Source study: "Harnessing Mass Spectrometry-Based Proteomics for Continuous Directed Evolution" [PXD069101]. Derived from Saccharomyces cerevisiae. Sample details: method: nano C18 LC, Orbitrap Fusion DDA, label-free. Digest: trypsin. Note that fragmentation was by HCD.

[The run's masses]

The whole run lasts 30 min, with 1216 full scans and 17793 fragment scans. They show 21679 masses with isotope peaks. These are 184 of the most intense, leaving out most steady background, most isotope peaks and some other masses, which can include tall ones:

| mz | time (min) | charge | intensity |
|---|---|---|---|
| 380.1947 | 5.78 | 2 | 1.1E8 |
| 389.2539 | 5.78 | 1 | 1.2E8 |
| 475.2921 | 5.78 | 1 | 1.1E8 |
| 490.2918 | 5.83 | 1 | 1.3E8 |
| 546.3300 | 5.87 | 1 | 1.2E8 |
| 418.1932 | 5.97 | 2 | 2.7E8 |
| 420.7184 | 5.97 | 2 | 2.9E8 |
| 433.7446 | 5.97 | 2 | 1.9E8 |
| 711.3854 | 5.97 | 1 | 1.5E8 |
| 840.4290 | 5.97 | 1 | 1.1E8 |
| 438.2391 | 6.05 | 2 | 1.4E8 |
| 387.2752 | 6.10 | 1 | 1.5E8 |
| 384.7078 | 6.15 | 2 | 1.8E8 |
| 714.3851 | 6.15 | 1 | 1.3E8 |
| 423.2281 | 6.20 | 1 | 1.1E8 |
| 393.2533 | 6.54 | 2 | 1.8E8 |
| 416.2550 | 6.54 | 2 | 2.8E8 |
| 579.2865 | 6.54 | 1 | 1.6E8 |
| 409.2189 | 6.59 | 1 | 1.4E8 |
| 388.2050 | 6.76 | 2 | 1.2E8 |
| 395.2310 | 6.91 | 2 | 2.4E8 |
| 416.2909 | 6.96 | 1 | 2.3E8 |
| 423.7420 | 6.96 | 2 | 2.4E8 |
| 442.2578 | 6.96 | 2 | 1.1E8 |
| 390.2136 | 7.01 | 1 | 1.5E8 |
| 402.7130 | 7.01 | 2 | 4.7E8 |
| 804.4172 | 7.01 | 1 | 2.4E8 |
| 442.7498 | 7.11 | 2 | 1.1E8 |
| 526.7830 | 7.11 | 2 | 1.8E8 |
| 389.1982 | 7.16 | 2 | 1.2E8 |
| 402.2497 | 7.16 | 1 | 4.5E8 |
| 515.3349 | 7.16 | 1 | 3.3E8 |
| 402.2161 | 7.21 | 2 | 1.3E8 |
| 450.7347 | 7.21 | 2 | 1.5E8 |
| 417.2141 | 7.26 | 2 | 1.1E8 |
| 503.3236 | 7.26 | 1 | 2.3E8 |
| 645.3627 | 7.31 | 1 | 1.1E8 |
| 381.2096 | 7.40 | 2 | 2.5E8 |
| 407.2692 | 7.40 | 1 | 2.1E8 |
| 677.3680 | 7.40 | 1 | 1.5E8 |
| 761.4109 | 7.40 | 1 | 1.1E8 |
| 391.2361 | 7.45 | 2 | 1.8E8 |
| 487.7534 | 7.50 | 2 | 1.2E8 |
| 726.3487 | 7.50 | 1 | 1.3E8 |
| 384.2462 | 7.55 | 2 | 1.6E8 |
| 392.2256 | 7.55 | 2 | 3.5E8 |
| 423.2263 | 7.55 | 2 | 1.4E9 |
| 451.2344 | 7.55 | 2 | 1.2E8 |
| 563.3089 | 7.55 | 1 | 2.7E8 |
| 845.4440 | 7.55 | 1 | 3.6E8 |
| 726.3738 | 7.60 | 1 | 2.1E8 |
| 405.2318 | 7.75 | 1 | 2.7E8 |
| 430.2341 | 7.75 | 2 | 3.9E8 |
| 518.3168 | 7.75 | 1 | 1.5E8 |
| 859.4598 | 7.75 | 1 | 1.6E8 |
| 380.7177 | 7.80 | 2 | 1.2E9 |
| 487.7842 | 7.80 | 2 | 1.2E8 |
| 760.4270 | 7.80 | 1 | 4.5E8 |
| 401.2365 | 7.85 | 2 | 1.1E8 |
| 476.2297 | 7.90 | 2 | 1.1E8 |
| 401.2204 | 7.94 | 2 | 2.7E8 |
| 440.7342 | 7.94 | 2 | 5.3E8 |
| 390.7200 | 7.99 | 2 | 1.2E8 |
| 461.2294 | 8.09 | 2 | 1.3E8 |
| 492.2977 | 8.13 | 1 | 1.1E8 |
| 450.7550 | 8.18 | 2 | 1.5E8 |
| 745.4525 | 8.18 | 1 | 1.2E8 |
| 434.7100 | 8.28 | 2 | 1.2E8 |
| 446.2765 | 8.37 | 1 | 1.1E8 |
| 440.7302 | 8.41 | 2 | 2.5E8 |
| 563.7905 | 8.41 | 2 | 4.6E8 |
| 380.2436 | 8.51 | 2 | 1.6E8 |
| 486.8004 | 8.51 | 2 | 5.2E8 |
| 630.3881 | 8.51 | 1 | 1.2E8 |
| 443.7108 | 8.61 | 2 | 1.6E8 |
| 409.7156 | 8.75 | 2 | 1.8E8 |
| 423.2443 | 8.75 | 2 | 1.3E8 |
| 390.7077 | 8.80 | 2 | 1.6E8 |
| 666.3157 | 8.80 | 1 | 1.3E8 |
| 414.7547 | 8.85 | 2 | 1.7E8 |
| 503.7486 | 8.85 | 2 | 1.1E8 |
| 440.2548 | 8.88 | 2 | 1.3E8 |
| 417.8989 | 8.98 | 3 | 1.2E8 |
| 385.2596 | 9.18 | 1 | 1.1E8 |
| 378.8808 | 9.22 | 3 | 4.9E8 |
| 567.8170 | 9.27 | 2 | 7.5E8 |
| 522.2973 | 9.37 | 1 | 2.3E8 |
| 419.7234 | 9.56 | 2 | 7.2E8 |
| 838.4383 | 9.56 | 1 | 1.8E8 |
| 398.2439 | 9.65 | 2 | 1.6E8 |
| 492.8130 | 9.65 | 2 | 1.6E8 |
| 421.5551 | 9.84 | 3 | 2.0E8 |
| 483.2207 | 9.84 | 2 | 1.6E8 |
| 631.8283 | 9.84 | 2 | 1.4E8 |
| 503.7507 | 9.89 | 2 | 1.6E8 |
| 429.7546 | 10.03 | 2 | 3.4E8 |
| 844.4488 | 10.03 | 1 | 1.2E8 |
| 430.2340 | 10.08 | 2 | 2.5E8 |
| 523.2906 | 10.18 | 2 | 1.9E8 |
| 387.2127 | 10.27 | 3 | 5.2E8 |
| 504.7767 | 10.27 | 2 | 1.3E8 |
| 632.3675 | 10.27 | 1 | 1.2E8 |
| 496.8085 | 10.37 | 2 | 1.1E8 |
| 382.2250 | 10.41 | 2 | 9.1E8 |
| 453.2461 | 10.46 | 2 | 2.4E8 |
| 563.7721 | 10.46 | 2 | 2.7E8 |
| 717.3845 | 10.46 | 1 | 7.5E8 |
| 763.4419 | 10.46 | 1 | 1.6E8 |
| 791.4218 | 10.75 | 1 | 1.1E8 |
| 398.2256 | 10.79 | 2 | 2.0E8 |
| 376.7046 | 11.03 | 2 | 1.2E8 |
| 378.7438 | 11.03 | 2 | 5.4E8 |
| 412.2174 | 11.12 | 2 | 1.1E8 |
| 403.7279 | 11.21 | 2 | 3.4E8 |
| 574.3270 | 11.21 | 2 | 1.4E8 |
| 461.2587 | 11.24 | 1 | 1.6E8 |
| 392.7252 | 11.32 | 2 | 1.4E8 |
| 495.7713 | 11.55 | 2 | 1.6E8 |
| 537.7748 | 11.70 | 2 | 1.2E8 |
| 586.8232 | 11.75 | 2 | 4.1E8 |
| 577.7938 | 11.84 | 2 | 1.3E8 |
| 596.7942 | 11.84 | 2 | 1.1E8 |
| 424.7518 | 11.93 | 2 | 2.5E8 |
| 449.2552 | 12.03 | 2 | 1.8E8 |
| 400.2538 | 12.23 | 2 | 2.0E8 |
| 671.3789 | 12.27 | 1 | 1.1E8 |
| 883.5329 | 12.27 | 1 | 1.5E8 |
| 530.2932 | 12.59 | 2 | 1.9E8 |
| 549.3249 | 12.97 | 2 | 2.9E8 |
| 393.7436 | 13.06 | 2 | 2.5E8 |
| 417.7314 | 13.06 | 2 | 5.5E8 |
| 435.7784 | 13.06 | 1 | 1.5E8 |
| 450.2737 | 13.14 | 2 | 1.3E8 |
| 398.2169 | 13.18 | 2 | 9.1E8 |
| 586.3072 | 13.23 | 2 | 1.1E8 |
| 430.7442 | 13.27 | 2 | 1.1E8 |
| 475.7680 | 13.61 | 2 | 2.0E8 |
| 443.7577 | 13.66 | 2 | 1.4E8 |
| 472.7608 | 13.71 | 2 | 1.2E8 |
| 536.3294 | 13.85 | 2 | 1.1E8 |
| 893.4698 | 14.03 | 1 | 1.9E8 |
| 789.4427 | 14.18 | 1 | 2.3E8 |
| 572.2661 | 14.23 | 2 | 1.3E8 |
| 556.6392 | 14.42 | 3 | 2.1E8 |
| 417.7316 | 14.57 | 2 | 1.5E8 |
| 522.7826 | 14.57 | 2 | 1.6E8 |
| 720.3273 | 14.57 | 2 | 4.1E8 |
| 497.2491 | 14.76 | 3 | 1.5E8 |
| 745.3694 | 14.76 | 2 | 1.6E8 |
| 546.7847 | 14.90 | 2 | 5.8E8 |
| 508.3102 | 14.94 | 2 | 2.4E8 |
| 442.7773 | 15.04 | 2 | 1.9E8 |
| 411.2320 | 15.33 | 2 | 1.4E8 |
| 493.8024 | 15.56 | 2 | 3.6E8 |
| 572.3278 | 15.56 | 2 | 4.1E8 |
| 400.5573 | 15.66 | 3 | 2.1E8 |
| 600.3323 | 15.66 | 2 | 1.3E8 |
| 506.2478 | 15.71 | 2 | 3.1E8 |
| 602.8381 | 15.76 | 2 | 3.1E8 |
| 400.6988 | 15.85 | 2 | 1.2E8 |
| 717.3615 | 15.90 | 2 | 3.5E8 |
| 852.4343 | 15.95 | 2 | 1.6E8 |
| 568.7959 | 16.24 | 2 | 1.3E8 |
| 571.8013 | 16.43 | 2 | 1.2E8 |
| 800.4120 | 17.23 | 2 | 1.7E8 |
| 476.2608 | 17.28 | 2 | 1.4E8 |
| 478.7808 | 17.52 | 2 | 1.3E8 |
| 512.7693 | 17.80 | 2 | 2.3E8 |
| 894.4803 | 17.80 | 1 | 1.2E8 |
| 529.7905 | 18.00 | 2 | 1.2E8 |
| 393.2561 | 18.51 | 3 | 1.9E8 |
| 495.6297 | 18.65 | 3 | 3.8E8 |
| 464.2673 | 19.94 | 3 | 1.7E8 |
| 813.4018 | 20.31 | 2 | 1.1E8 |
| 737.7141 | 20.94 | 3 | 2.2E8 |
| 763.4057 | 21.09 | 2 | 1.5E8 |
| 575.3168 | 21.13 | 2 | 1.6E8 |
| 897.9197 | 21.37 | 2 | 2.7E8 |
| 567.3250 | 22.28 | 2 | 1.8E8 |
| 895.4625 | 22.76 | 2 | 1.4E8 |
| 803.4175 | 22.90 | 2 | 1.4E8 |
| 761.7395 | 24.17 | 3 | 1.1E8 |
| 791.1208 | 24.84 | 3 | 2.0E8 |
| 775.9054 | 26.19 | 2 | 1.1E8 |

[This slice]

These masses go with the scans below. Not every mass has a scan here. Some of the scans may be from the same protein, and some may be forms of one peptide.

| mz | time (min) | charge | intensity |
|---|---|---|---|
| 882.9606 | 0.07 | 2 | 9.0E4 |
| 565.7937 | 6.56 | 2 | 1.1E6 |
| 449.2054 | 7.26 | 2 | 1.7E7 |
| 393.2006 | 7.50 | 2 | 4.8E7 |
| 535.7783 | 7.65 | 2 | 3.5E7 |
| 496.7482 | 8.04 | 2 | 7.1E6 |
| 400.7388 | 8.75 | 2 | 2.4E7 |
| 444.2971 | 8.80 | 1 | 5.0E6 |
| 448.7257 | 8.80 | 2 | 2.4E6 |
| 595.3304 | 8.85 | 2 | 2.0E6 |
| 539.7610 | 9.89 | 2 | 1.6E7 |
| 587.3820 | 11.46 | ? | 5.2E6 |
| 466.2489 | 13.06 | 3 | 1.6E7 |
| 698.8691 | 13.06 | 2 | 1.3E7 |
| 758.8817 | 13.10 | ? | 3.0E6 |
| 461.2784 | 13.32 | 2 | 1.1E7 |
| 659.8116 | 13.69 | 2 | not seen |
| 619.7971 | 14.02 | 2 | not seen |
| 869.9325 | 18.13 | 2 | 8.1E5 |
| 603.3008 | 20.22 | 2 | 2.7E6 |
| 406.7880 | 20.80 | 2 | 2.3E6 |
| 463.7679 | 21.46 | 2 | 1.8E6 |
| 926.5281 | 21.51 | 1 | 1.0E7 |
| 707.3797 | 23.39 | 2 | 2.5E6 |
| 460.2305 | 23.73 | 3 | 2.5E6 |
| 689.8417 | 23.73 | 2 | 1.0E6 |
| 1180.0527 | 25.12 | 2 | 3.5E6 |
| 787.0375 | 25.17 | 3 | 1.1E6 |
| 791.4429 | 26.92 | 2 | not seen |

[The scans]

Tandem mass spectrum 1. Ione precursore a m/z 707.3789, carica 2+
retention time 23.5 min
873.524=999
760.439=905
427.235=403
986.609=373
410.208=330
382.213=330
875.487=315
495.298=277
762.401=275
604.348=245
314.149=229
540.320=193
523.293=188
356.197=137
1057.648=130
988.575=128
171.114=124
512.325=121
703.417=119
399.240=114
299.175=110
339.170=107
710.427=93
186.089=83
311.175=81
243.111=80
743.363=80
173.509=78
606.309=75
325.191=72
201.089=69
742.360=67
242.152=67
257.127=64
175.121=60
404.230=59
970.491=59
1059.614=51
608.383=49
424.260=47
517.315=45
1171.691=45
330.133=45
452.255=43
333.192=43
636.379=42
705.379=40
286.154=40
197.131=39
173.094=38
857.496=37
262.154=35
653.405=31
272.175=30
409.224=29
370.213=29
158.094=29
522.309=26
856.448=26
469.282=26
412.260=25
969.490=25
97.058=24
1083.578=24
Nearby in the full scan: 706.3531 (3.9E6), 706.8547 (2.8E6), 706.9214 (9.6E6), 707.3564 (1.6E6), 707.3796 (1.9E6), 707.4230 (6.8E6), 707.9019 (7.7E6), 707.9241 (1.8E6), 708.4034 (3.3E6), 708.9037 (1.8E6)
Marked peaks: {"175.121": "y(1)", "272.175": "y(2)", "710.427": "y(6)", "857.496": "y(7)", "171.114": "b(2)", "158.094": "y(1)-NH3"}
Plausible peptides:
- LGEEQFPDLIPR | good
Source protein: eIF-2-alpha kinase activator GCN1 (GCN1, P33892)

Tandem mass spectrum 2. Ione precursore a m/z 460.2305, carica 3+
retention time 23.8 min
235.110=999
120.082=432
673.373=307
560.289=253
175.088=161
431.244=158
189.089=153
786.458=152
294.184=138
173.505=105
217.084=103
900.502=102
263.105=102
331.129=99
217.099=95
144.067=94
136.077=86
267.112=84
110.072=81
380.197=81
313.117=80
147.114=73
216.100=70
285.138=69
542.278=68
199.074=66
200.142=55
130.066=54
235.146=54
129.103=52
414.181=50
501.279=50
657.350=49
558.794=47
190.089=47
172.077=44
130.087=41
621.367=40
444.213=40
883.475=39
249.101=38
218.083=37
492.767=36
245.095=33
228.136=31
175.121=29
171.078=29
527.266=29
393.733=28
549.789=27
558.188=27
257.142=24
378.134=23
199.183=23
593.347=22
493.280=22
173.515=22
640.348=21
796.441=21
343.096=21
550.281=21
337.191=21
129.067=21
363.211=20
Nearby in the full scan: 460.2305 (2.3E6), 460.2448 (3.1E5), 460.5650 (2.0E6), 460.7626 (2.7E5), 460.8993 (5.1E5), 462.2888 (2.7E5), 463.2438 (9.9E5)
Marked peaks: {"147.114": "y(1)", "294.184": "y(2)", "431.244": "y(3)", "560.289": "y(4)", "673.373": "y(5)", "337.191": "y(5) 2+", "786.458": "y(6)", "393.733": "y(6) 2+", "900.502": "y(7)", "501.279": "y(8) 2+", "558.794": "y(9) 2+", "263.105": "b(2)", "378.134": "b(3)", "129.103": "y(1)-H2O", "130.087": "y(1)-NH3", "542.278": "y(4)-H2O", "883.475": "y(7)-NH3", "492.767": "y(8)-NH3 2+", "549.789": "y(9)-H2O 2+", "550.281": "y(9)-NH3 2+", "245.095": "b(2)-H2O", "235.110": "a(2)", "189.089": "internal DT-CO", "199.074": "internal DT-H2O", "200.142": "internal NL-CO", "216.100": "internal TN", "217.084": "internal DT", "228.136": "internal NL", "249.101": "internal EH-H2O", "257.142": "internal HF-CO", "267.112": "internal EH", "285.138": "internal HF", "313.117": "internal DTN-H2O", "331.129": "internal DTN", "380.197": "internal LEH", "414.181": "internal EHF", "444.213": "internal DTNL", "493.280": "internal LLEH", "527.266": "internal LEHF", "110.072": "Imm-H", "120.082": "Imm-F"}
Plausible peptides:
- DFDTNLLEHFK | firm
Source protein: Ribosome-associated molecular chaperone SSB2 (SSB2, P40150) (or a close relative)

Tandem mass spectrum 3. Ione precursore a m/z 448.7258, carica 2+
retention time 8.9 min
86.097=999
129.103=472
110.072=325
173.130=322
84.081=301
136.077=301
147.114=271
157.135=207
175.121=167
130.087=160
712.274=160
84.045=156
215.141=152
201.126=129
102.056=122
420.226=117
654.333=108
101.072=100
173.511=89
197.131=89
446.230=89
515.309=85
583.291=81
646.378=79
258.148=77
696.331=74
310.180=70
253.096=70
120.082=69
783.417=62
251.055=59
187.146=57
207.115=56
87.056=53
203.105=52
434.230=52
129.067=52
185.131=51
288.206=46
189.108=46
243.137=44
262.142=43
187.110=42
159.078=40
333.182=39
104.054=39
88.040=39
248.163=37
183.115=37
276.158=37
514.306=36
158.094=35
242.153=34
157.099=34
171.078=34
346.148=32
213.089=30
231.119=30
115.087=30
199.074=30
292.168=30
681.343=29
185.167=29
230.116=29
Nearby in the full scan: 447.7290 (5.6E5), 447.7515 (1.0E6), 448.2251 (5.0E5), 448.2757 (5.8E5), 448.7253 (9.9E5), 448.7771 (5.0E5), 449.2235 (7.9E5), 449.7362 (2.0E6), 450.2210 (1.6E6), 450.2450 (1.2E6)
Marked peaks: {"147.114": "y(1)", "262.142": "y(2)", "446.230": "y(4)", "696.331": "y(6)", "201.126": "b(2)", "129.103": "y(1)-H2O", "130.087": "y(1)-NH3", "183.115": "b(2)-H2O", "173.130": "a(2)", "84.081": "Imm-K-NH3", "86.097": "Imm-L/I", "88.040": "Imm-D", "136.077": "Imm-Y"}
Plausible peptides:
- SIYSPSDK | good
Source protein: Glucosidase 2 subunit alpha (ROT2, P38138)

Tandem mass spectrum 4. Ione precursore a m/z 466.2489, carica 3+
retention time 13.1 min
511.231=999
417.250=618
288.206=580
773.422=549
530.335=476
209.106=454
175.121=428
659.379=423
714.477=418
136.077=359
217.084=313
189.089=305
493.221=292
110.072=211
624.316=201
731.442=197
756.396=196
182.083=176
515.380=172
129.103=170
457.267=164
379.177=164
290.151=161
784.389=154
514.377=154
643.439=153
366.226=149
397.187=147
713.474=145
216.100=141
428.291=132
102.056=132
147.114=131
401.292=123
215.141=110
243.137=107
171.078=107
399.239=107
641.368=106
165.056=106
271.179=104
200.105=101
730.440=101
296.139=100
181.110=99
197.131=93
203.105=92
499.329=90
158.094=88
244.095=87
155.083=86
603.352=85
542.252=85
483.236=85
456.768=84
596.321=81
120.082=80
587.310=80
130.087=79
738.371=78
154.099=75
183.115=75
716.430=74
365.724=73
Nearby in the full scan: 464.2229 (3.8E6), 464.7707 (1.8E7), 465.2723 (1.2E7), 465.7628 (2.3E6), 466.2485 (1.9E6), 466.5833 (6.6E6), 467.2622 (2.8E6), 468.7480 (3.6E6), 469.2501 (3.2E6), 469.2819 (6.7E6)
Marked peaks: {"175.121": "y(1)", "288.206": "y(2)", "417.250": "y(3)", "530.335": "y(4)", "659.379": "y(5)", "773.422": "y(6)", "209.106": "b(2)", "296.139": "b(3)", "397.187": "b(4)", "511.231": "b(5)", "624.316": "b(6)", "158.094": "y(1)-NH3", "271.179": "y(2)-NH3", "399.239": "y(3)-H2O", "641.368": "y(5)-H2O", "756.396": "y(6)-NH3", "379.177": "b(4)-H2O", "493.221": "b(5)-H2O", "181.110": "a(2)", "483.236": "a(5)", "596.321": "a(6)", "171.078": "internal ST-H2O", "189.089": "internal ST", "215.141": "internal EL-CO", "216.100": "internal TN", "243.137": "internal EL", "244.095": "internal NE", "102.056": "Imm-E", "110.072": "Imm-H"}
Plausible peptides:
- HASTNINELEIR | firm
Source protein: Carbamoyl phosphate synthase arginine-specific large chain (CPA2, P03965)

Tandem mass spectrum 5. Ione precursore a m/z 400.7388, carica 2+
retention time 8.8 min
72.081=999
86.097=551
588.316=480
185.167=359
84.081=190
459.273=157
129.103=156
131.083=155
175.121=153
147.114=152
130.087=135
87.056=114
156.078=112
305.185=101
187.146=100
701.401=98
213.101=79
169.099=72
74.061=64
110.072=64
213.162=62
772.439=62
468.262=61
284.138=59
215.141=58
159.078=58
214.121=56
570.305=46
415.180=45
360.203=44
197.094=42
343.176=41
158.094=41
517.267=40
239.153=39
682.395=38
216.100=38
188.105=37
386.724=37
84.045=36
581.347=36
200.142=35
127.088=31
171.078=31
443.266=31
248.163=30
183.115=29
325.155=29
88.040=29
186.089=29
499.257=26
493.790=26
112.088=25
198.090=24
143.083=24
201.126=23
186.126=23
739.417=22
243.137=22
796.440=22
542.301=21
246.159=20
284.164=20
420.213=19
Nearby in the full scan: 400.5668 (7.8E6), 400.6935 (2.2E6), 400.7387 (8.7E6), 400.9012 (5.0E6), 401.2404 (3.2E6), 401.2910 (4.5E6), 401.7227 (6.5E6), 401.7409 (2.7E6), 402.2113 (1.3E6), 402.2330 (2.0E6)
Marked peaks: {"175.121": "y(1)", "246.159": "y(2)", "360.203": "y(3)", "459.273": "y(4)", "588.316": "y(5)", "701.401": "y(6)", "213.162": "b(2)", "158.094": "y(1)-NH3", "343.176": "y(3)-NH3", "570.305": "y(5)-H2O", "185.167": "a(2)", "186.089": "internal NA", "186.126": "internal VN-CO", "214.121": "internal VN", "215.141": "internal IE-CO", "243.137": "internal IE", "72.081": "Imm-V", "84.045": "Imm-E-H2O", "86.097": "Imm-L/I", "87.056": "Imm-N", "112.088": "Imm-R-NH3"}
Plausible peptides:
- VIEVNAR | firm
Source protein: Carbamoyl phosphate synthase arginine-specific large chain (CPA2, P03965)

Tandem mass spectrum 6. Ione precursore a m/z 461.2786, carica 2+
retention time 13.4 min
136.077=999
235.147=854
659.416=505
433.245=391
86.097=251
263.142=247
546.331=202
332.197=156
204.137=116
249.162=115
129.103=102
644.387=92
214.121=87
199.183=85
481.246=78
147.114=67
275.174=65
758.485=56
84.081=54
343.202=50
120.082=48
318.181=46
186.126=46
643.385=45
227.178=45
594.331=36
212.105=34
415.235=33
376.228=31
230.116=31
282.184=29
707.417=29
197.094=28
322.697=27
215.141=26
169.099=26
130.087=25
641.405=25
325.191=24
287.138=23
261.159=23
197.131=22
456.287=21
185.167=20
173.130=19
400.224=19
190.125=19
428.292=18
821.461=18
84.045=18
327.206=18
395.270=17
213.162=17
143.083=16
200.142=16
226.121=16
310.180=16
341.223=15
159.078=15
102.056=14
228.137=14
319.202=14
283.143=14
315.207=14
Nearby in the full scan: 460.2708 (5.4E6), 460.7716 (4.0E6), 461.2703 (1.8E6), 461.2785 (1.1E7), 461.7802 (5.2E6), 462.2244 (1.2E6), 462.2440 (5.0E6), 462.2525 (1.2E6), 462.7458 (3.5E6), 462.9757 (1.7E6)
Marked peaks: {"147.114": "y(1)", "204.137": "y(2)", "275.174": "y(3)", "332.197": "y(4)", "433.245": "y(5)", "546.331": "y(6)", "659.416": "y(7)", "758.485": "y(8)", "263.142": "b(2)", "376.228": "b(3)", "129.103": "y(1)-H2O", "130.087": "y(1)-NH3", "186.126": "y(2)-H2O", "415.235": "y(5)-H2O", "641.405": "y(7)-H2O", "235.147": "a(2)", "159.078": "internal TG", "185.167": "internal VL-CO", "197.131": "internal IT-H2O", "199.183": "internal LI-CO", "212.105": "internal TGA-H2O", "213.162": "internal VL", "215.141": "internal IT", "227.178": "internal LI", "230.116": "internal TGA", "287.138": "internal TGAG", "343.202": "internal ITGA", "84.081": "Imm-K-NH3", "86.097": "Imm-L/I", "136.077": "Imm-Y"}
Plausible peptides:
- YVLITGAGK | firm
Source protein: Fatty acid synthase subunit alpha (FAS2, P19097)

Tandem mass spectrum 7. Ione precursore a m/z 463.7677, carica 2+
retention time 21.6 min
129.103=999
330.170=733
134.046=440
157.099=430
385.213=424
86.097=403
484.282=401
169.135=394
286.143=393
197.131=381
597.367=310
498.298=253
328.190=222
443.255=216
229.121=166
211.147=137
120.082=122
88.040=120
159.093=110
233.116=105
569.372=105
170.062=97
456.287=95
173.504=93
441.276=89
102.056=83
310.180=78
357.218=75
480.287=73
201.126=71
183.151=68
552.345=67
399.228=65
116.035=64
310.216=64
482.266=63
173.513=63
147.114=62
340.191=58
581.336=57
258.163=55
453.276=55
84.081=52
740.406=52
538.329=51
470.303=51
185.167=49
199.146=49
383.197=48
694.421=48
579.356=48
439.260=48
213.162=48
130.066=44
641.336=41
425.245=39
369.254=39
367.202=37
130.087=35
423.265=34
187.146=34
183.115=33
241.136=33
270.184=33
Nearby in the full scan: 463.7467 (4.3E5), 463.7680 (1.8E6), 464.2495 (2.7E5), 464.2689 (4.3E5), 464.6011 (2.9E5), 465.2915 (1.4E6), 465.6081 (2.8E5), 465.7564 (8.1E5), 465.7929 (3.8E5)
Marked peaks: {"134.046": "y(1)", "233.116": "y(2)", "330.170": "y(3)", "443.255": "y(4)", "157.099": "b(2)", "286.143": "b(3)", "385.213": "b(4)", "484.282": "b(5)", "597.367": "b(6)", "694.421": "b(7)", "116.035": "y(1)-H2O", "425.245": "y(4)-H2O", "367.202": "b(4)-H2O", "579.356": "b(6)-H2O", "129.103": "a(2)", "357.218": "a(4)", "456.287": "a(5)", "569.372": "a(6)", "169.135": "internal PV-CO", "183.151": "internal LP-CO", "185.167": "internal VL-CO", "197.131": "internal PV", "199.146": "internal VV", "201.126": "internal VE-CO", "211.147": "internal LP", "213.162": "internal VL", "229.121": "internal VE", "310.180": "internal VEV-H2O", "310.216": "internal VLP", "328.190": "internal VEV", "441.276": "internal EVVL", "86.097": "Imm-L/I", "88.040": "Imm-D", "102.056": "Imm-E"}
Plausible peptides:
- GVEVVLPVD | firm
Source protein: Phosphoglycerate kinase (PGK1, P00560)

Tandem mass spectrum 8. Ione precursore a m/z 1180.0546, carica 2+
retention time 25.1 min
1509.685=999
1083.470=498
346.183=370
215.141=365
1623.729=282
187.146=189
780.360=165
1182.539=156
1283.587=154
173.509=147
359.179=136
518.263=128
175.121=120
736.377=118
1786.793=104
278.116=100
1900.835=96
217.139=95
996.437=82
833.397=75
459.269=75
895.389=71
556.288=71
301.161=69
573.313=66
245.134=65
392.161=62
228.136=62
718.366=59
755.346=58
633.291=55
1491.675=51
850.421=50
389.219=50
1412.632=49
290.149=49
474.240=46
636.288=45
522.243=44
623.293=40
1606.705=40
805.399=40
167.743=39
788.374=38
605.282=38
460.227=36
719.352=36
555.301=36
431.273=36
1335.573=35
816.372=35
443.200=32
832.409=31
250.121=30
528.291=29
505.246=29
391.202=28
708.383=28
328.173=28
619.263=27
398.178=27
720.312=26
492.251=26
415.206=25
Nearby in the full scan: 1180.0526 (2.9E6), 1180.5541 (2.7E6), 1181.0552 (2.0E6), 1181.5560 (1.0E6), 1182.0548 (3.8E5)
Marked peaks: {"175.121": "y(1)", "290.149": "y(2)", "389.219": "y(3)", "518.263": "y(4)", "633.291": "y(5)", "780.360": "y(6)", "895.389": "y(7)", "996.437": "y(8)", "1083.470": "y(9)", "1182.539": "y(10)", "1283.587": "y(11)", "1412.632": "y(12)", "1509.685": "y(13)", "755.346": "y(13) 2+", "1623.729": "y(14)", "1786.793": "y(15)", "1900.835": "y(16)", "215.141": "b(2)", "346.183": "b(3)", "459.269": "b(4)", "573.313": "b(5)", "736.377": "b(6)", "850.421": "b(7)", "1491.675": "y(13)-H2O", "1606.705": "y(14)-NH3", "328.173": "b(3)-H2O", "555.301": "b(5)-H2O", "556.288": "b(5)-NH3", "718.366": "b(6)-H2O", "719.352": "b(6)-NH3", "832.409": "b(7)-H2O", "833.397": "b(7)-NH3", "187.146": "a(2)", "431.273": "a(4)", "708.383": "a(6)", "217.139": "internal IM-CO", "228.136": "internal IN", "245.134": "internal IM", "250.121": "internal NY-CO", "278.116": "internal NY", "359.179": "internal MIN", "391.202": "internal INY", "392.161": "internal NYN", "505.246": "internal INYN", "522.243": "internal MINY"}
Plausible peptides:
- TIMINYNPETVSTDFDEVDR | firm
Source protein: Carbamoyl phosphate synthase arginine-specific large chain (CPA2, P03965)

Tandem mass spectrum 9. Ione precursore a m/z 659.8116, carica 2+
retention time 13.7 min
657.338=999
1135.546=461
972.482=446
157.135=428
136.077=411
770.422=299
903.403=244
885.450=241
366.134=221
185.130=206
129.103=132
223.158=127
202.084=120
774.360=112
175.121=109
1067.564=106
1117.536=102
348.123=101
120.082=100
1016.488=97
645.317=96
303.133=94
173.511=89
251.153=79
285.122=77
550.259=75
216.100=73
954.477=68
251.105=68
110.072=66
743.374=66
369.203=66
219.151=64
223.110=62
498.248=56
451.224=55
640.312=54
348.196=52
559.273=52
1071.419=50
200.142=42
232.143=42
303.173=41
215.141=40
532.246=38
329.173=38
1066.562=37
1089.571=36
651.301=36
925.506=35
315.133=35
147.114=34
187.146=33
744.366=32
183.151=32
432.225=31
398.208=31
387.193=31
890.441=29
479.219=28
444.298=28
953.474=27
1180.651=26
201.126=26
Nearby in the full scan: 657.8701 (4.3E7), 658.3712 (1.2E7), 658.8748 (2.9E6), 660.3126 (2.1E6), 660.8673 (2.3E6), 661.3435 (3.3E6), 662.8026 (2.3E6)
Marked peaks: {"175.121": "y(1)", "232.143": "y(2)", "369.203": "y(3)", "498.248": "y(4)", "645.317": "y(5)", "774.360": "y(6)", "903.403": "y(7)", "1016.488": "y(8)", "1117.536": "y(9)", "559.273": "y(9) 2+", "202.084": "b(2)", "303.133": "b(3)", "285.122": "b(3)-H2O", "398.208": "b(4)-H2O", "651.301": "p-NH3 2+", "110.072": "Imm-H", "120.082": "Imm-F"}
Plausible peptides:
- SNTLEEFEHGR | firm
Source protein: Fatty acid synthase subunit alpha (FAS2, P19097)

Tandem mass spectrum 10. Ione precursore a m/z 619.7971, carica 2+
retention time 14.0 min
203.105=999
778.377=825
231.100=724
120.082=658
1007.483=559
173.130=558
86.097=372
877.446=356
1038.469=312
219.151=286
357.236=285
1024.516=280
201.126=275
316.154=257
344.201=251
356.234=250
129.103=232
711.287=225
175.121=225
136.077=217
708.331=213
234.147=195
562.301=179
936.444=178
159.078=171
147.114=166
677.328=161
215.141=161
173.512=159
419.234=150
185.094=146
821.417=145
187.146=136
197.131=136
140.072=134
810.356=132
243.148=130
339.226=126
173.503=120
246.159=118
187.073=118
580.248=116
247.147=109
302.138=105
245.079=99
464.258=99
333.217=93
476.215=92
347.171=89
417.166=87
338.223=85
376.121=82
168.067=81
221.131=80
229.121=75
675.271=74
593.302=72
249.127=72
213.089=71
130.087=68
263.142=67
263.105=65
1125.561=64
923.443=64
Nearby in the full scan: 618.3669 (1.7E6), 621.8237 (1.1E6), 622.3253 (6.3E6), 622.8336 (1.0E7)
Marked peaks: {"147.114": "y(1)", "580.248": "y(5)", "711.287": "y(6)", "810.356": "y(7)", "923.443": "y(8)", "1038.469": "y(9)", "201.126": "b(2)", "316.154": "b(3)", "129.103": "y(1)-H2O", "130.087": "y(1)-NH3", "173.130": "a(2)", "86.097": "Imm-L/I"}
Plausible peptides:
- TVDLVMSC[Carbamidomethyl]GEK | firm
Source protein: Aspartokinase (HOM3, P10869)
Likely also present: TEADIDEMVSK [z=2] - b(2) 231.100, y(2) 234.147, b(3) 302.138, y(3) 333.217, b(4) 417.166, y(4) 464.258, y(5) 593.302, y(6) 708.331, y(7) 821.417, y(8) 936.444, y(9) 1007.483

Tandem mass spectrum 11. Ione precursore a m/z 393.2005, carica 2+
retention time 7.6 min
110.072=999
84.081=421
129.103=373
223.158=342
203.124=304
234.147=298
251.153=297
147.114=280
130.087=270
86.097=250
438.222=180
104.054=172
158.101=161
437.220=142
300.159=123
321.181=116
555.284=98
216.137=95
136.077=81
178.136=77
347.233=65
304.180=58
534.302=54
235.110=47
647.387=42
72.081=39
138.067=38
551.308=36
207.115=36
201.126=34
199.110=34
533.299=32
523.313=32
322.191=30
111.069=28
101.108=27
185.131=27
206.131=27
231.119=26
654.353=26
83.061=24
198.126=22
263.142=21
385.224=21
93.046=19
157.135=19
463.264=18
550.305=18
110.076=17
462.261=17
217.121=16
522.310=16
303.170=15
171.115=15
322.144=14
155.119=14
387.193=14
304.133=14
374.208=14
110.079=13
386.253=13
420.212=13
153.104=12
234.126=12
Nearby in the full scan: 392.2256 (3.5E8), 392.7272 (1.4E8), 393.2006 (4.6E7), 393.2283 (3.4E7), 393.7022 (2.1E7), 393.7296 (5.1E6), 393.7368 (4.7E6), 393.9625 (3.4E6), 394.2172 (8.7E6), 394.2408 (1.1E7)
Marked peaks: {"147.114": "y(1)", "234.147": "y(2)", "321.181": "y(3)", "555.284": "y(5)", "654.353": "y(6)", "231.119": "b(2)", "129.103": "y(1)-H2O", "130.087": "y(1)-NH3", "216.137": "y(2)-H2O", "217.121": "y(2)-NH3", "303.170": "y(3)-H2O", "374.208": "y(4)-H2O", "203.124": "a(2)", "304.133": "internal YAS-H2O", "322.144": "internal YAS", "72.081": "Imm-V", "84.081": "Imm-K-NH3", "101.108": "Imm-K", "104.054": "Imm-M", "136.077": "Imm-Y"}
Plausible peptides:
- MVYASSK | firm
Source protein: Cofilin (COF1, Q03048)

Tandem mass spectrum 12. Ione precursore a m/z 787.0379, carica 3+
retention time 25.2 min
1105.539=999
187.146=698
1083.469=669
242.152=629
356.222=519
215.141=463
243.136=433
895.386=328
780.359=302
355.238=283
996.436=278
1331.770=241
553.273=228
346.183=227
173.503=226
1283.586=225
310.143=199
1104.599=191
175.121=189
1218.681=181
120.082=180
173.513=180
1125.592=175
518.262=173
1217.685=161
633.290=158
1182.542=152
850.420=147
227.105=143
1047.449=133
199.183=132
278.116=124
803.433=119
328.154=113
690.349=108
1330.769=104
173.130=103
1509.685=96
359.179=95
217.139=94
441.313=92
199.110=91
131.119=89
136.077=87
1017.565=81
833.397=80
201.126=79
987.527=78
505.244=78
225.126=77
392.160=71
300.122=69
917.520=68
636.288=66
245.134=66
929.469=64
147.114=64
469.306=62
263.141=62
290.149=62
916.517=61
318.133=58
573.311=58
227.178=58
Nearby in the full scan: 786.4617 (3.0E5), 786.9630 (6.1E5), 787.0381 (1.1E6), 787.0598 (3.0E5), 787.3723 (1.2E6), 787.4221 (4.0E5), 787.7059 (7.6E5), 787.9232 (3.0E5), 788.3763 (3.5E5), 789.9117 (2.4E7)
Same neutral mass as scan 8, in a different charge state and at about the same time. The peaks in common include scan 8's y(5), y(6), y(7), y(8), y(9), y(10), y(11) and y(13).
Marked peaks: {"175.121": "y(1)", "290.149": "y(2)", "518.262": "y(4)", "633.290": "y(5)", "780.359": "y(6)", "895.386": "y(7)", "996.436": "y(8)", "1083.469": "y(9)", "1182.542": "y(10)", "1283.586": "y(11)", "1509.685": "y(13)", "215.141": "b(2)", "346.183": "b(3)", "573.311": "b(5)", "850.420": "b(7)", "833.397": "b(7)-NH3", "929.469": "b(8)-H2O", "187.146": "a(2)", "310.143": "internal PET-H2O", "328.154": "internal PET", "359.179": "internal MIN", "392.160": "internal NYN", "505.244": "internal INYN", "120.082": "Imm-F", "136.077": "Imm-Y"}
Plausible peptides:
- TIMINYNPETVSTDFDEVDR | firm
Source protein: Carbamoyl phosphate synthase arginine-specific large chain (CPA2, P03965)

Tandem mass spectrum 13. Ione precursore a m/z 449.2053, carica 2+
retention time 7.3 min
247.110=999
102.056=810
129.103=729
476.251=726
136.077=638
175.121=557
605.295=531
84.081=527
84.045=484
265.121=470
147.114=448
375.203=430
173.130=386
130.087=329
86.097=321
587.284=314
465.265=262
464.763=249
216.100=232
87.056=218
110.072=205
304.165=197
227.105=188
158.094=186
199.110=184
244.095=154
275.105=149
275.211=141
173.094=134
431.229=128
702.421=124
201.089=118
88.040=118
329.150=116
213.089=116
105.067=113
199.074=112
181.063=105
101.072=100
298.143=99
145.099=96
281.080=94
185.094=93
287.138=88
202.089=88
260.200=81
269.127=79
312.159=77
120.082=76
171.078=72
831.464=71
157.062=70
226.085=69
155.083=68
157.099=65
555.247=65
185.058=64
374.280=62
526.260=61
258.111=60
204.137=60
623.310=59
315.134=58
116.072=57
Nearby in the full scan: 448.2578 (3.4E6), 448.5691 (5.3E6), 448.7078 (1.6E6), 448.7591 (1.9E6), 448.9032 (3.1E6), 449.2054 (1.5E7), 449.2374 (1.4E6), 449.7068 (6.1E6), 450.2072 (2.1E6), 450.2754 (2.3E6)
Marked peaks: {"175.121": "y(1)", "304.165": "y(2)", "375.203": "y(3)", "476.251": "y(4)", "605.295": "y(5)", "158.094": "y(1)-NH3", "287.138": "y(2)-NH3", "587.284": "y(5)-H2O", "275.105": "b(2)-H2O", "102.056": "a(1)", "265.121": "a(2)", "84.045": "Imm-E-H2O", "136.077": "Imm-Y"}
Plausible peptides:
- EYETAER | firm
Source protein: Large ribosomal subunit protein uL30A (RPL7A, P05737) (or a close relative)

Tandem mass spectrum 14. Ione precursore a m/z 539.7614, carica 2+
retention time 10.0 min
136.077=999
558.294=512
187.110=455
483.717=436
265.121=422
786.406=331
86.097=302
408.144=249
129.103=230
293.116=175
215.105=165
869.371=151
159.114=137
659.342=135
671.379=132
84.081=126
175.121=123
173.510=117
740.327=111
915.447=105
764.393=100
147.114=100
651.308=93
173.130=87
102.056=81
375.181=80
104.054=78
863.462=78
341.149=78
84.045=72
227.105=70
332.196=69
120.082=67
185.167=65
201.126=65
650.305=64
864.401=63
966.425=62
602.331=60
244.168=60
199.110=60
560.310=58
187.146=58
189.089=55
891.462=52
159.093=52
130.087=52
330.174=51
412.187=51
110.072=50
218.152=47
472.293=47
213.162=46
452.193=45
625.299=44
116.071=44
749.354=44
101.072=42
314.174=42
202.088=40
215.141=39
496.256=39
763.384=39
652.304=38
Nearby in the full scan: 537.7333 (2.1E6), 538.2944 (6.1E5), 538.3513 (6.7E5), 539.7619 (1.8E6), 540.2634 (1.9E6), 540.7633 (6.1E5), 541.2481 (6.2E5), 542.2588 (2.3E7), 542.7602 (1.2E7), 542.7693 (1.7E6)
Marked peaks: {"147.114": "y(1)", "218.152": "y(2)", "332.196": "y(3)", "558.294": "y(5)", "671.379": "y(6)", "786.406": "y(7)", "915.447": "y(8)", "293.116": "b(2)", "408.144": "b(3)", "129.103": "y(1)-H2O", "130.087": "y(1)-NH3", "201.126": "y(2)-NH3", "265.121": "a(2)", "199.110": "internal PE-CO", "227.105": "internal PE", "341.149": "internal PEN", "412.187": "internal PENA", "84.045": "Imm-E-H2O", "84.081": "Imm-K-NH3", "86.097": "Imm-L/I", "102.056": "Imm-E", "136.077": "Imm-Y"}
Plausible peptides:
- YEDLPENAK | firm
Source protein: Adenylosuccinate synthetase (ADE12, P80210)

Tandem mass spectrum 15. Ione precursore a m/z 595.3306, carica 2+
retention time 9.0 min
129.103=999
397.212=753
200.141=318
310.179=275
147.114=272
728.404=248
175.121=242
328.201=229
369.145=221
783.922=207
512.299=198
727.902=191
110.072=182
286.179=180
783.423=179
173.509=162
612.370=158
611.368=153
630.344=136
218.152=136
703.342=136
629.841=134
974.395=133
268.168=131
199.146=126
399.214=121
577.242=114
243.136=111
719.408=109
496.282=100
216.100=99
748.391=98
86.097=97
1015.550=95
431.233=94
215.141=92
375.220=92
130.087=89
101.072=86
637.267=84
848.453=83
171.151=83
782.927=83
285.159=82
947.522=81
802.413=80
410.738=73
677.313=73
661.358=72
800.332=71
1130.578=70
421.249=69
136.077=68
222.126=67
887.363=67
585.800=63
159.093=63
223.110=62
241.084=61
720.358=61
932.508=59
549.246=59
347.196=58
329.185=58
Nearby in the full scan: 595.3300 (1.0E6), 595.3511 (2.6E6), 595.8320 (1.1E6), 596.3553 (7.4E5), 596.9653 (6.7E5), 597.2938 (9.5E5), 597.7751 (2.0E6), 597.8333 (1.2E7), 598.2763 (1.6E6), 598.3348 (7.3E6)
Marked peaks: none
Plausible peptides: no reliable match

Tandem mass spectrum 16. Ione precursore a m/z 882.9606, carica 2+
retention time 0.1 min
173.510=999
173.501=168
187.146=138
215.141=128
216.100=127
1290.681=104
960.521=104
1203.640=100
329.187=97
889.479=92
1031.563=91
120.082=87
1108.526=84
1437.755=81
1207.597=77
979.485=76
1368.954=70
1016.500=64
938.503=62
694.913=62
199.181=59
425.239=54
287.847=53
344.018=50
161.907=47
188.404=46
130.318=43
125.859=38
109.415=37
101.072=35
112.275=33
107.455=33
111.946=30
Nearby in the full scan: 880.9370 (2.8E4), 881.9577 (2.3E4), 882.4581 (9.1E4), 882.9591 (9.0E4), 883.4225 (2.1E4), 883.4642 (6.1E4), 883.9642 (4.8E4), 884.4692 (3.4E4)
Marked peaks: none
Plausible peptides: no peptide assigned

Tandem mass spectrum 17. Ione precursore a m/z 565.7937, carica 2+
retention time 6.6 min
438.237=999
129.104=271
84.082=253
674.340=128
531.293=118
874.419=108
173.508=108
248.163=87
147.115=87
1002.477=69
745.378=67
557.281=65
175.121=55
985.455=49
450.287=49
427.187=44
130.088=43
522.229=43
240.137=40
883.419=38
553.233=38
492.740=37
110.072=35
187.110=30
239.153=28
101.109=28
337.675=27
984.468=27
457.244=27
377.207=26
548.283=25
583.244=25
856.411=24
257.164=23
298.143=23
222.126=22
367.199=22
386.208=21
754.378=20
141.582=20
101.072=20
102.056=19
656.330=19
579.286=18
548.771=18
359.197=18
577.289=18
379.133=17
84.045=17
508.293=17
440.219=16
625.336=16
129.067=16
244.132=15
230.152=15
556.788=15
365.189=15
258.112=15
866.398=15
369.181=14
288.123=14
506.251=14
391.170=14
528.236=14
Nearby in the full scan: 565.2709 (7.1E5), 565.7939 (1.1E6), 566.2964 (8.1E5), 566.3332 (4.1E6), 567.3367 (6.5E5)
Marked peaks: {"147.115": "y(1)", "248.163": "y(2)", "377.207": "y(3)", "506.251": "y(4)", "577.289": "y(5)", "674.340": "y(6)", "337.675": "y(6) 2+", "745.378": "y(7)", "874.419": "y(8)", "1002.477": "y(9)", "257.164": "b(2)", "386.208": "b(3)", "457.244": "b(4)", "625.336": "b(6)", "754.378": "b(7)", "883.419": "b(8)", "984.468": "b(9)", "492.740": "b(9) 2+", "129.104": "y(1)-H2O", "130.088": "y(1)-NH3", "230.152": "y(2)-H2O", "359.197": "y(3)-H2O", "656.330": "y(6)-H2O", "856.411": "y(8)-H2O", "985.455": "y(9)-NH3", "239.153": "b(2)-H2O", "240.137": "b(2)-NH3", "369.181": "b(3)-NH3", "440.219": "b(4)-NH3", "866.398": "b(8)-NH3", "101.109": "a(1)", "556.788": "p-H2O 2+", "557.281": "p-NH3 2+", "298.143": "internal EAP", "427.187": "internal PAEE", "528.236": "internal PAEET", "84.045": "Imm-E-H2O", "84.082": "Imm-K-NH3", "101.072": "Imm-Q", "102.056": "Imm-E"}
Plausible peptides:
- KQEAPAEETK | firm
Source protein: Dihydrolipoyllysine-residue acetyltransferase component of pyruvate dehydrogenase complex, mitochondrial (LAT1, P12695)

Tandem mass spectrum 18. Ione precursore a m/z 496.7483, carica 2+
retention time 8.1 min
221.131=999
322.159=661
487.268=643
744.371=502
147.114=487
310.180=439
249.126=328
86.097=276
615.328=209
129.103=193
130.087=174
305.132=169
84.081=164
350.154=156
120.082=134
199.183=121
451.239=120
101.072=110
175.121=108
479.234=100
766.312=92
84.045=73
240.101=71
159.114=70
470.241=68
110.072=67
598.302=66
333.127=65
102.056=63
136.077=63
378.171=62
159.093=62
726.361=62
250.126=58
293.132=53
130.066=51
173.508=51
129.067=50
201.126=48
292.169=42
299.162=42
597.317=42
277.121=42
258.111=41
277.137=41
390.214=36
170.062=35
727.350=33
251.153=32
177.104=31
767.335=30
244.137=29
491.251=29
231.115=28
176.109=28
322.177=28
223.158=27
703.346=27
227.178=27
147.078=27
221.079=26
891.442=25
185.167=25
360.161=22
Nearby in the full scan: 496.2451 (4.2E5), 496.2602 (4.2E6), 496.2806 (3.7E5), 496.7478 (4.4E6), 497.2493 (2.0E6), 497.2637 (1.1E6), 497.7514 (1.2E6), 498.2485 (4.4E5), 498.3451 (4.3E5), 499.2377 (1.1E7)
Marked peaks: {"175.121": "y(1)", "390.214": "y(3)", "487.268": "y(4)", "244.137": "y(4) 2+", "615.328": "y(5)", "744.371": "y(6)", "891.442": "y(7)", "249.126": "b(2)", "378.171": "b(3)", "470.241": "y(4)-NH3", "597.317": "y(5)-H2O", "598.302": "y(5)-NH3", "299.162": "y(5)-H2O 2+", "726.361": "y(6)-H2O", "727.350": "y(6)-NH3", "231.115": "b(2)-H2O", "360.161": "b(3)-H2O", "221.131": "a(2)", "240.101": "internal EQ-H2O", "258.111": "internal EQ", "277.121": "internal FE", "84.045": "Imm-E-H2O", "101.072": "Imm-Q", "102.056": "Imm-E", "120.082": "Imm-F"}
Plausible peptides:
- TFEQPSQR | firm
Source protein: Large ribosomal subunit protein eL27A (RPL27A, P0C2H6) (or a close relative)

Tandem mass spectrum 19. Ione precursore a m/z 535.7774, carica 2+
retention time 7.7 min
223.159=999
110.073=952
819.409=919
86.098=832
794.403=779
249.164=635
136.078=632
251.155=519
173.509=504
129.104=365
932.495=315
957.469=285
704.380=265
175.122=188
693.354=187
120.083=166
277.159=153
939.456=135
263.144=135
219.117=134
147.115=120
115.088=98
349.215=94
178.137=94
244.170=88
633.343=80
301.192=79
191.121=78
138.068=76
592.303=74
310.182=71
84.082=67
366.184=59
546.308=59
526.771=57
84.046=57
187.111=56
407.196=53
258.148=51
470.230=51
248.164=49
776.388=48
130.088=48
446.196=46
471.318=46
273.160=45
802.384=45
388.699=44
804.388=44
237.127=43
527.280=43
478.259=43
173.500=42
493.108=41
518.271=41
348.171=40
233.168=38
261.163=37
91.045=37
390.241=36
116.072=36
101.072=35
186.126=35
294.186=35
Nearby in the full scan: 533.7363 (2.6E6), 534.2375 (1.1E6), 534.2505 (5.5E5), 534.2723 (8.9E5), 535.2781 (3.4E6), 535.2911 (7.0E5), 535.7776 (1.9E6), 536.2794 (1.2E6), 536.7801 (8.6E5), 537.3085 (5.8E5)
Marked peaks: {"147.115": "y(1)", "248.164": "y(2)", "349.215": "y(3)", "478.259": "y(4)", "592.303": "y(5)", "693.354": "y(6)", "794.403": "y(7)", "957.469": "y(8)", "277.159": "b(2)", "129.104": "y(1)-H2O", "130.088": "y(1)-NH3", "776.388": "y(7)-H2O", "388.699": "y(7)-H2O 2+", "939.456": "y(8)-H2O", "470.230": "y(8)-H2O 2+", "249.164": "a(2)", "526.771": "p-H2O 2+", "446.196": "internal TTNE", "84.046": "Imm-E-H2O", "84.082": "Imm-K-NH3", "86.098": "Imm-L/I", "136.078": "Imm-Y"}
Plausible peptides:
- IYTTNETTK | firm
Source protein: Carbamoyl phosphate synthase arginine-specific large chain (CPA2, P03965)

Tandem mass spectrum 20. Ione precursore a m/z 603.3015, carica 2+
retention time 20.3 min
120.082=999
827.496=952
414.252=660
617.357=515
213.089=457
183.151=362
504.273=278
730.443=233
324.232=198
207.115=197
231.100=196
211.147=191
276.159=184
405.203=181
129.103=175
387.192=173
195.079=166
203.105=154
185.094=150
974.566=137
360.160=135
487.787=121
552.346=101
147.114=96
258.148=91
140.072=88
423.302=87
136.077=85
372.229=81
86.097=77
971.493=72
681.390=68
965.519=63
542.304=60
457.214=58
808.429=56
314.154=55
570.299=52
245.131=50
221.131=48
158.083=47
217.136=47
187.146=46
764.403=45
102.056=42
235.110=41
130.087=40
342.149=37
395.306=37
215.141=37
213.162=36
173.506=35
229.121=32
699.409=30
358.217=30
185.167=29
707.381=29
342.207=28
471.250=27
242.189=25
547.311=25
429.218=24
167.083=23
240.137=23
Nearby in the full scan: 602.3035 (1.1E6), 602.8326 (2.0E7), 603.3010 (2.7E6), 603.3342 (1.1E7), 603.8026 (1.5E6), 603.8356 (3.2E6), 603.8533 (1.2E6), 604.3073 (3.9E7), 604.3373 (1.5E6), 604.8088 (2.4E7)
Marked peaks: {"147.114": "y(1)", "707.381": "y(6)", "808.429": "y(7)", "971.493": "y(8)", "235.110": "b(2)", "129.103": "y(1)-H2O", "130.087": "y(1)-NH3", "242.189": "y(2)-H2O", "207.115": "a(2)", "86.097": "Imm-L/I", "102.056": "Imm-E", "120.082": "Imm-F", "136.077": "Imm-Y"}
Plausible peptides:
- SFYTNFGEIK | fair
Source protein: GTP-binding nuclear protein GSP1/CNR1 (GSP1, P32835) (or a close relative), if the peptide is right

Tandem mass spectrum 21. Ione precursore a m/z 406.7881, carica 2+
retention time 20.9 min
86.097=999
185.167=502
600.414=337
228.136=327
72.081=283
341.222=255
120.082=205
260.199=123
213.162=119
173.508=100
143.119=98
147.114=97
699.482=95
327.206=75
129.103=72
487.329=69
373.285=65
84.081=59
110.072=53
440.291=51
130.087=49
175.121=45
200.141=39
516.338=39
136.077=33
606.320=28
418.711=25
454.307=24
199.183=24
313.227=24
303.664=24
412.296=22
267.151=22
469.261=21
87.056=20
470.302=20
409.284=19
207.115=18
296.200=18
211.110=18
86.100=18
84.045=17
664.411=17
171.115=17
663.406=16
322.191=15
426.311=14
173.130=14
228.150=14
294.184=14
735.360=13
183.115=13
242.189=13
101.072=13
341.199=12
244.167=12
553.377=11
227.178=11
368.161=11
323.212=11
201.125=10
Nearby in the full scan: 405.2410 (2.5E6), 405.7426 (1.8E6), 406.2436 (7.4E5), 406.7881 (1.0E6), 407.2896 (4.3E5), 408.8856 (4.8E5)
Marked peaks: {"147.114": "y(1)", "260.199": "y(2)", "373.285": "y(3)", "487.329": "y(4)", "244.167": "y(4) 2+", "600.414": "y(5)", "699.482": "y(6)", "213.162": "b(2)", "440.291": "b(4)", "553.377": "b(5)", "129.103": "y(1)-H2O", "130.087": "y(1)-NH3", "242.189": "y(2)-H2O", "470.302": "y(4)-NH3", "185.167": "a(2)", "412.296": "a(4)", "199.183": "internal LL-CO", "200.141": "internal LN-CO", "227.178": "internal LL", "228.136": "internal LN", "327.206": "internal VLN", "341.222": "internal LNL", "454.307": "internal LNLL", "72.081": "Imm-V", "84.081": "Imm-K-NH3", "86.097": "Imm-L/I", "87.056": "Imm-N"}
Plausible peptides:
- LVLNLLK | firm
Source protein: tRNA (guanine(26)-N(2))-dimethyltransferase, mitochondrial (TRM1, P15565)

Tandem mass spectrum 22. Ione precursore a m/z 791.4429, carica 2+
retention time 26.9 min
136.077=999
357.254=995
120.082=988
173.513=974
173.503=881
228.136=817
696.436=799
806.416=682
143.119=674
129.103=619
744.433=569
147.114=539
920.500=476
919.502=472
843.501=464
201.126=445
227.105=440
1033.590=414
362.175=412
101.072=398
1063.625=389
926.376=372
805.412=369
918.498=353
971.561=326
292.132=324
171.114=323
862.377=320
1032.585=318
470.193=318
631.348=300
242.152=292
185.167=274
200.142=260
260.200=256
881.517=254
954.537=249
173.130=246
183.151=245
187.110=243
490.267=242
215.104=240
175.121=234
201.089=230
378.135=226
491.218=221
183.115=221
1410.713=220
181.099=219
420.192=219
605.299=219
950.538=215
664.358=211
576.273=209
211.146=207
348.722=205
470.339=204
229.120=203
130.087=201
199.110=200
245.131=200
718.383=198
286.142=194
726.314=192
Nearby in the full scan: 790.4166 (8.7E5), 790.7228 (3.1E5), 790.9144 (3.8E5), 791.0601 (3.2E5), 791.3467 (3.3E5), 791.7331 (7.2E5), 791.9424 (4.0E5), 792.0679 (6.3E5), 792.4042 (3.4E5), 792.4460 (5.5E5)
Marked peaks: {"147.114": "y(1)", "950.538": "y(8)", "1063.625": "y(9)", "292.132": "b(2)", "420.192": "b(3)", "129.103": "y(1)-H2O", "130.087": "y(1)-NH3", "101.072": "Imm-Q", "120.082": "Imm-F", "136.077": "Imm-Y"}
Plausible peptides:
- YQQVLNNILTTFK | good
Source protein: Pumilio homology domain family member 6 (PUF6, Q04373)

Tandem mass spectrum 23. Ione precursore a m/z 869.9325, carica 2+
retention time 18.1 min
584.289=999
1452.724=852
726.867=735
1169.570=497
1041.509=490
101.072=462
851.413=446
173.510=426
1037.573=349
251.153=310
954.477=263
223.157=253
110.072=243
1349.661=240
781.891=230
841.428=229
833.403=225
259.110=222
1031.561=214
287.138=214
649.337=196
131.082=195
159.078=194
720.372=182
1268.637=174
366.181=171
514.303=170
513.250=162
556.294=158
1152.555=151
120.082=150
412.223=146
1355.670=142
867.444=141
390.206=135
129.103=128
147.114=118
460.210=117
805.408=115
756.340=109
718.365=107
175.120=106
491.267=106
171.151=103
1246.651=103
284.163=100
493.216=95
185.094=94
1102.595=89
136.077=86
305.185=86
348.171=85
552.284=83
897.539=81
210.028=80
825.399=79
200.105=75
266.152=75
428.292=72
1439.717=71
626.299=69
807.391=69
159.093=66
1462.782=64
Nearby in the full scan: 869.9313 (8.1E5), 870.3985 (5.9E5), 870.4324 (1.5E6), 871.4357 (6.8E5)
Marked peaks: {"147.114": "y(1)", "305.185": "y(3)", "491.267": "y(4)", "649.337": "y(6)", "720.372": "y(7)", "867.444": "y(8)", "954.477": "y(9)", "1041.509": "y(10)", "1169.570": "y(11)", "1268.637": "y(12)", "1355.670": "y(13)", "1452.724": "y(14)", "726.867": "y(14) 2+", "159.078": "b(2)", "287.138": "b(3)", "129.103": "y(1)-H2O", "781.891": "y(15)-H2O 2+", "366.181": "b(4)-H2O", "552.284": "b(6)-H2O", "131.082": "a(2)", "185.094": "internal PS", "200.105": "internal AQ", "266.152": "internal PSV-H2O", "284.163": "internal PSV", "412.223": "internal QPSV", "101.072": "Imm-Q", "120.082": "Imm-F", "159.093": "Imm-W"}
Plausible peptides:
- SAQPSVQSSFAGTWSAK | firm
Source protein: Fatty acid synthase subunit alpha (FAS2, P19097)

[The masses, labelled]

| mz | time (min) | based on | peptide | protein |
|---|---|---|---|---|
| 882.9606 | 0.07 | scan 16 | unlabelled | - |
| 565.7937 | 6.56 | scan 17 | KQEAPAEETK | LAT1 |
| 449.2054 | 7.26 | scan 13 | EYETAER | RPL7A (or a close relative) |
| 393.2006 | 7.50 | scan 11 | MVYASSK | COF1 |
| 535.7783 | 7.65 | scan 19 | IYTTNETTK | CPA2 |
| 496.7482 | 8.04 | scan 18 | TFEQPSQR | RPL27A (or a close relative) |
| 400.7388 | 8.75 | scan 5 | VIEVNAR | CPA2 |
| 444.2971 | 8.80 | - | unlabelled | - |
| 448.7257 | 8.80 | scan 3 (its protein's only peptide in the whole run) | SIYSPSDK | ROT2 (rests on one peptide) |
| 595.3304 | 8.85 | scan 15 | unlabelled | - |
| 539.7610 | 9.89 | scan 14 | YEDLPENAK | ADE12 |
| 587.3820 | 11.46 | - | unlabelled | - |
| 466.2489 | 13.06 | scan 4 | HASTNINELEIR | CPA2 |
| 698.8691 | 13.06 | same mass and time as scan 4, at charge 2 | HASTNINELEIR | CPA2 |
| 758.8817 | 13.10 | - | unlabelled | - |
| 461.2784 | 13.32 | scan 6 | YVLITGAGK | FAS2 |
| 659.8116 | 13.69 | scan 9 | SNTLEEFEHGR | FAS2 |
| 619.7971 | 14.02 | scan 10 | TVDLVMSC[Carbamidomethyl]GEK | HOM3 |
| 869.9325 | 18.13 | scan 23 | SAQPSVQSSFAGTWSAK | FAS2 |
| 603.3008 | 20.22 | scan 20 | SFYTNFGEIK (uncertain) | GSP1 (or a close relative), if the peptide is right |
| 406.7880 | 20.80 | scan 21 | LVLNLLK | TRM1 |
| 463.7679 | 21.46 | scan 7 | GVEVVLPVD | PGK1 |
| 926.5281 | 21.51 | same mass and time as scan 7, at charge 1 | GVEVVLPVD | PGK1 |
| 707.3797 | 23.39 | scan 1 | LGEEQFPDLIPR | GCN1 |
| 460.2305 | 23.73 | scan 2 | DFDTNLLEHFK | SSB2 (or a close relative) |
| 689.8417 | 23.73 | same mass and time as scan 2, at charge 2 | DFDTNLLEHFK | SSB2 (or a close relative) |
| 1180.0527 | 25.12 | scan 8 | TIMINYNPETVSTDFDEVDR | CPA2 |
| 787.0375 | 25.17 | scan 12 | TIMINYNPETVSTDFDEVDR | CPA2 |
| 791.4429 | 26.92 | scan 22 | YQQVLNNILTTFK | PUF6 |

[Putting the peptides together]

- Scans 4, 5, 8, 12 and 19: 4 peptides of Carbamoyl phosphate synthase arginine-specific large chain (CPA2, P03965). These scans cover residues 315-321, 523-534, 615-634 and 994-1002 of its 1118 residues.
- Scans 6, 9 and 23: 3 peptides of Fatty acid synthase subunit alpha (FAS2, P19097). These scans cover residues 677-685, 1350-1360 and 1800-1816 of its 1887 residues.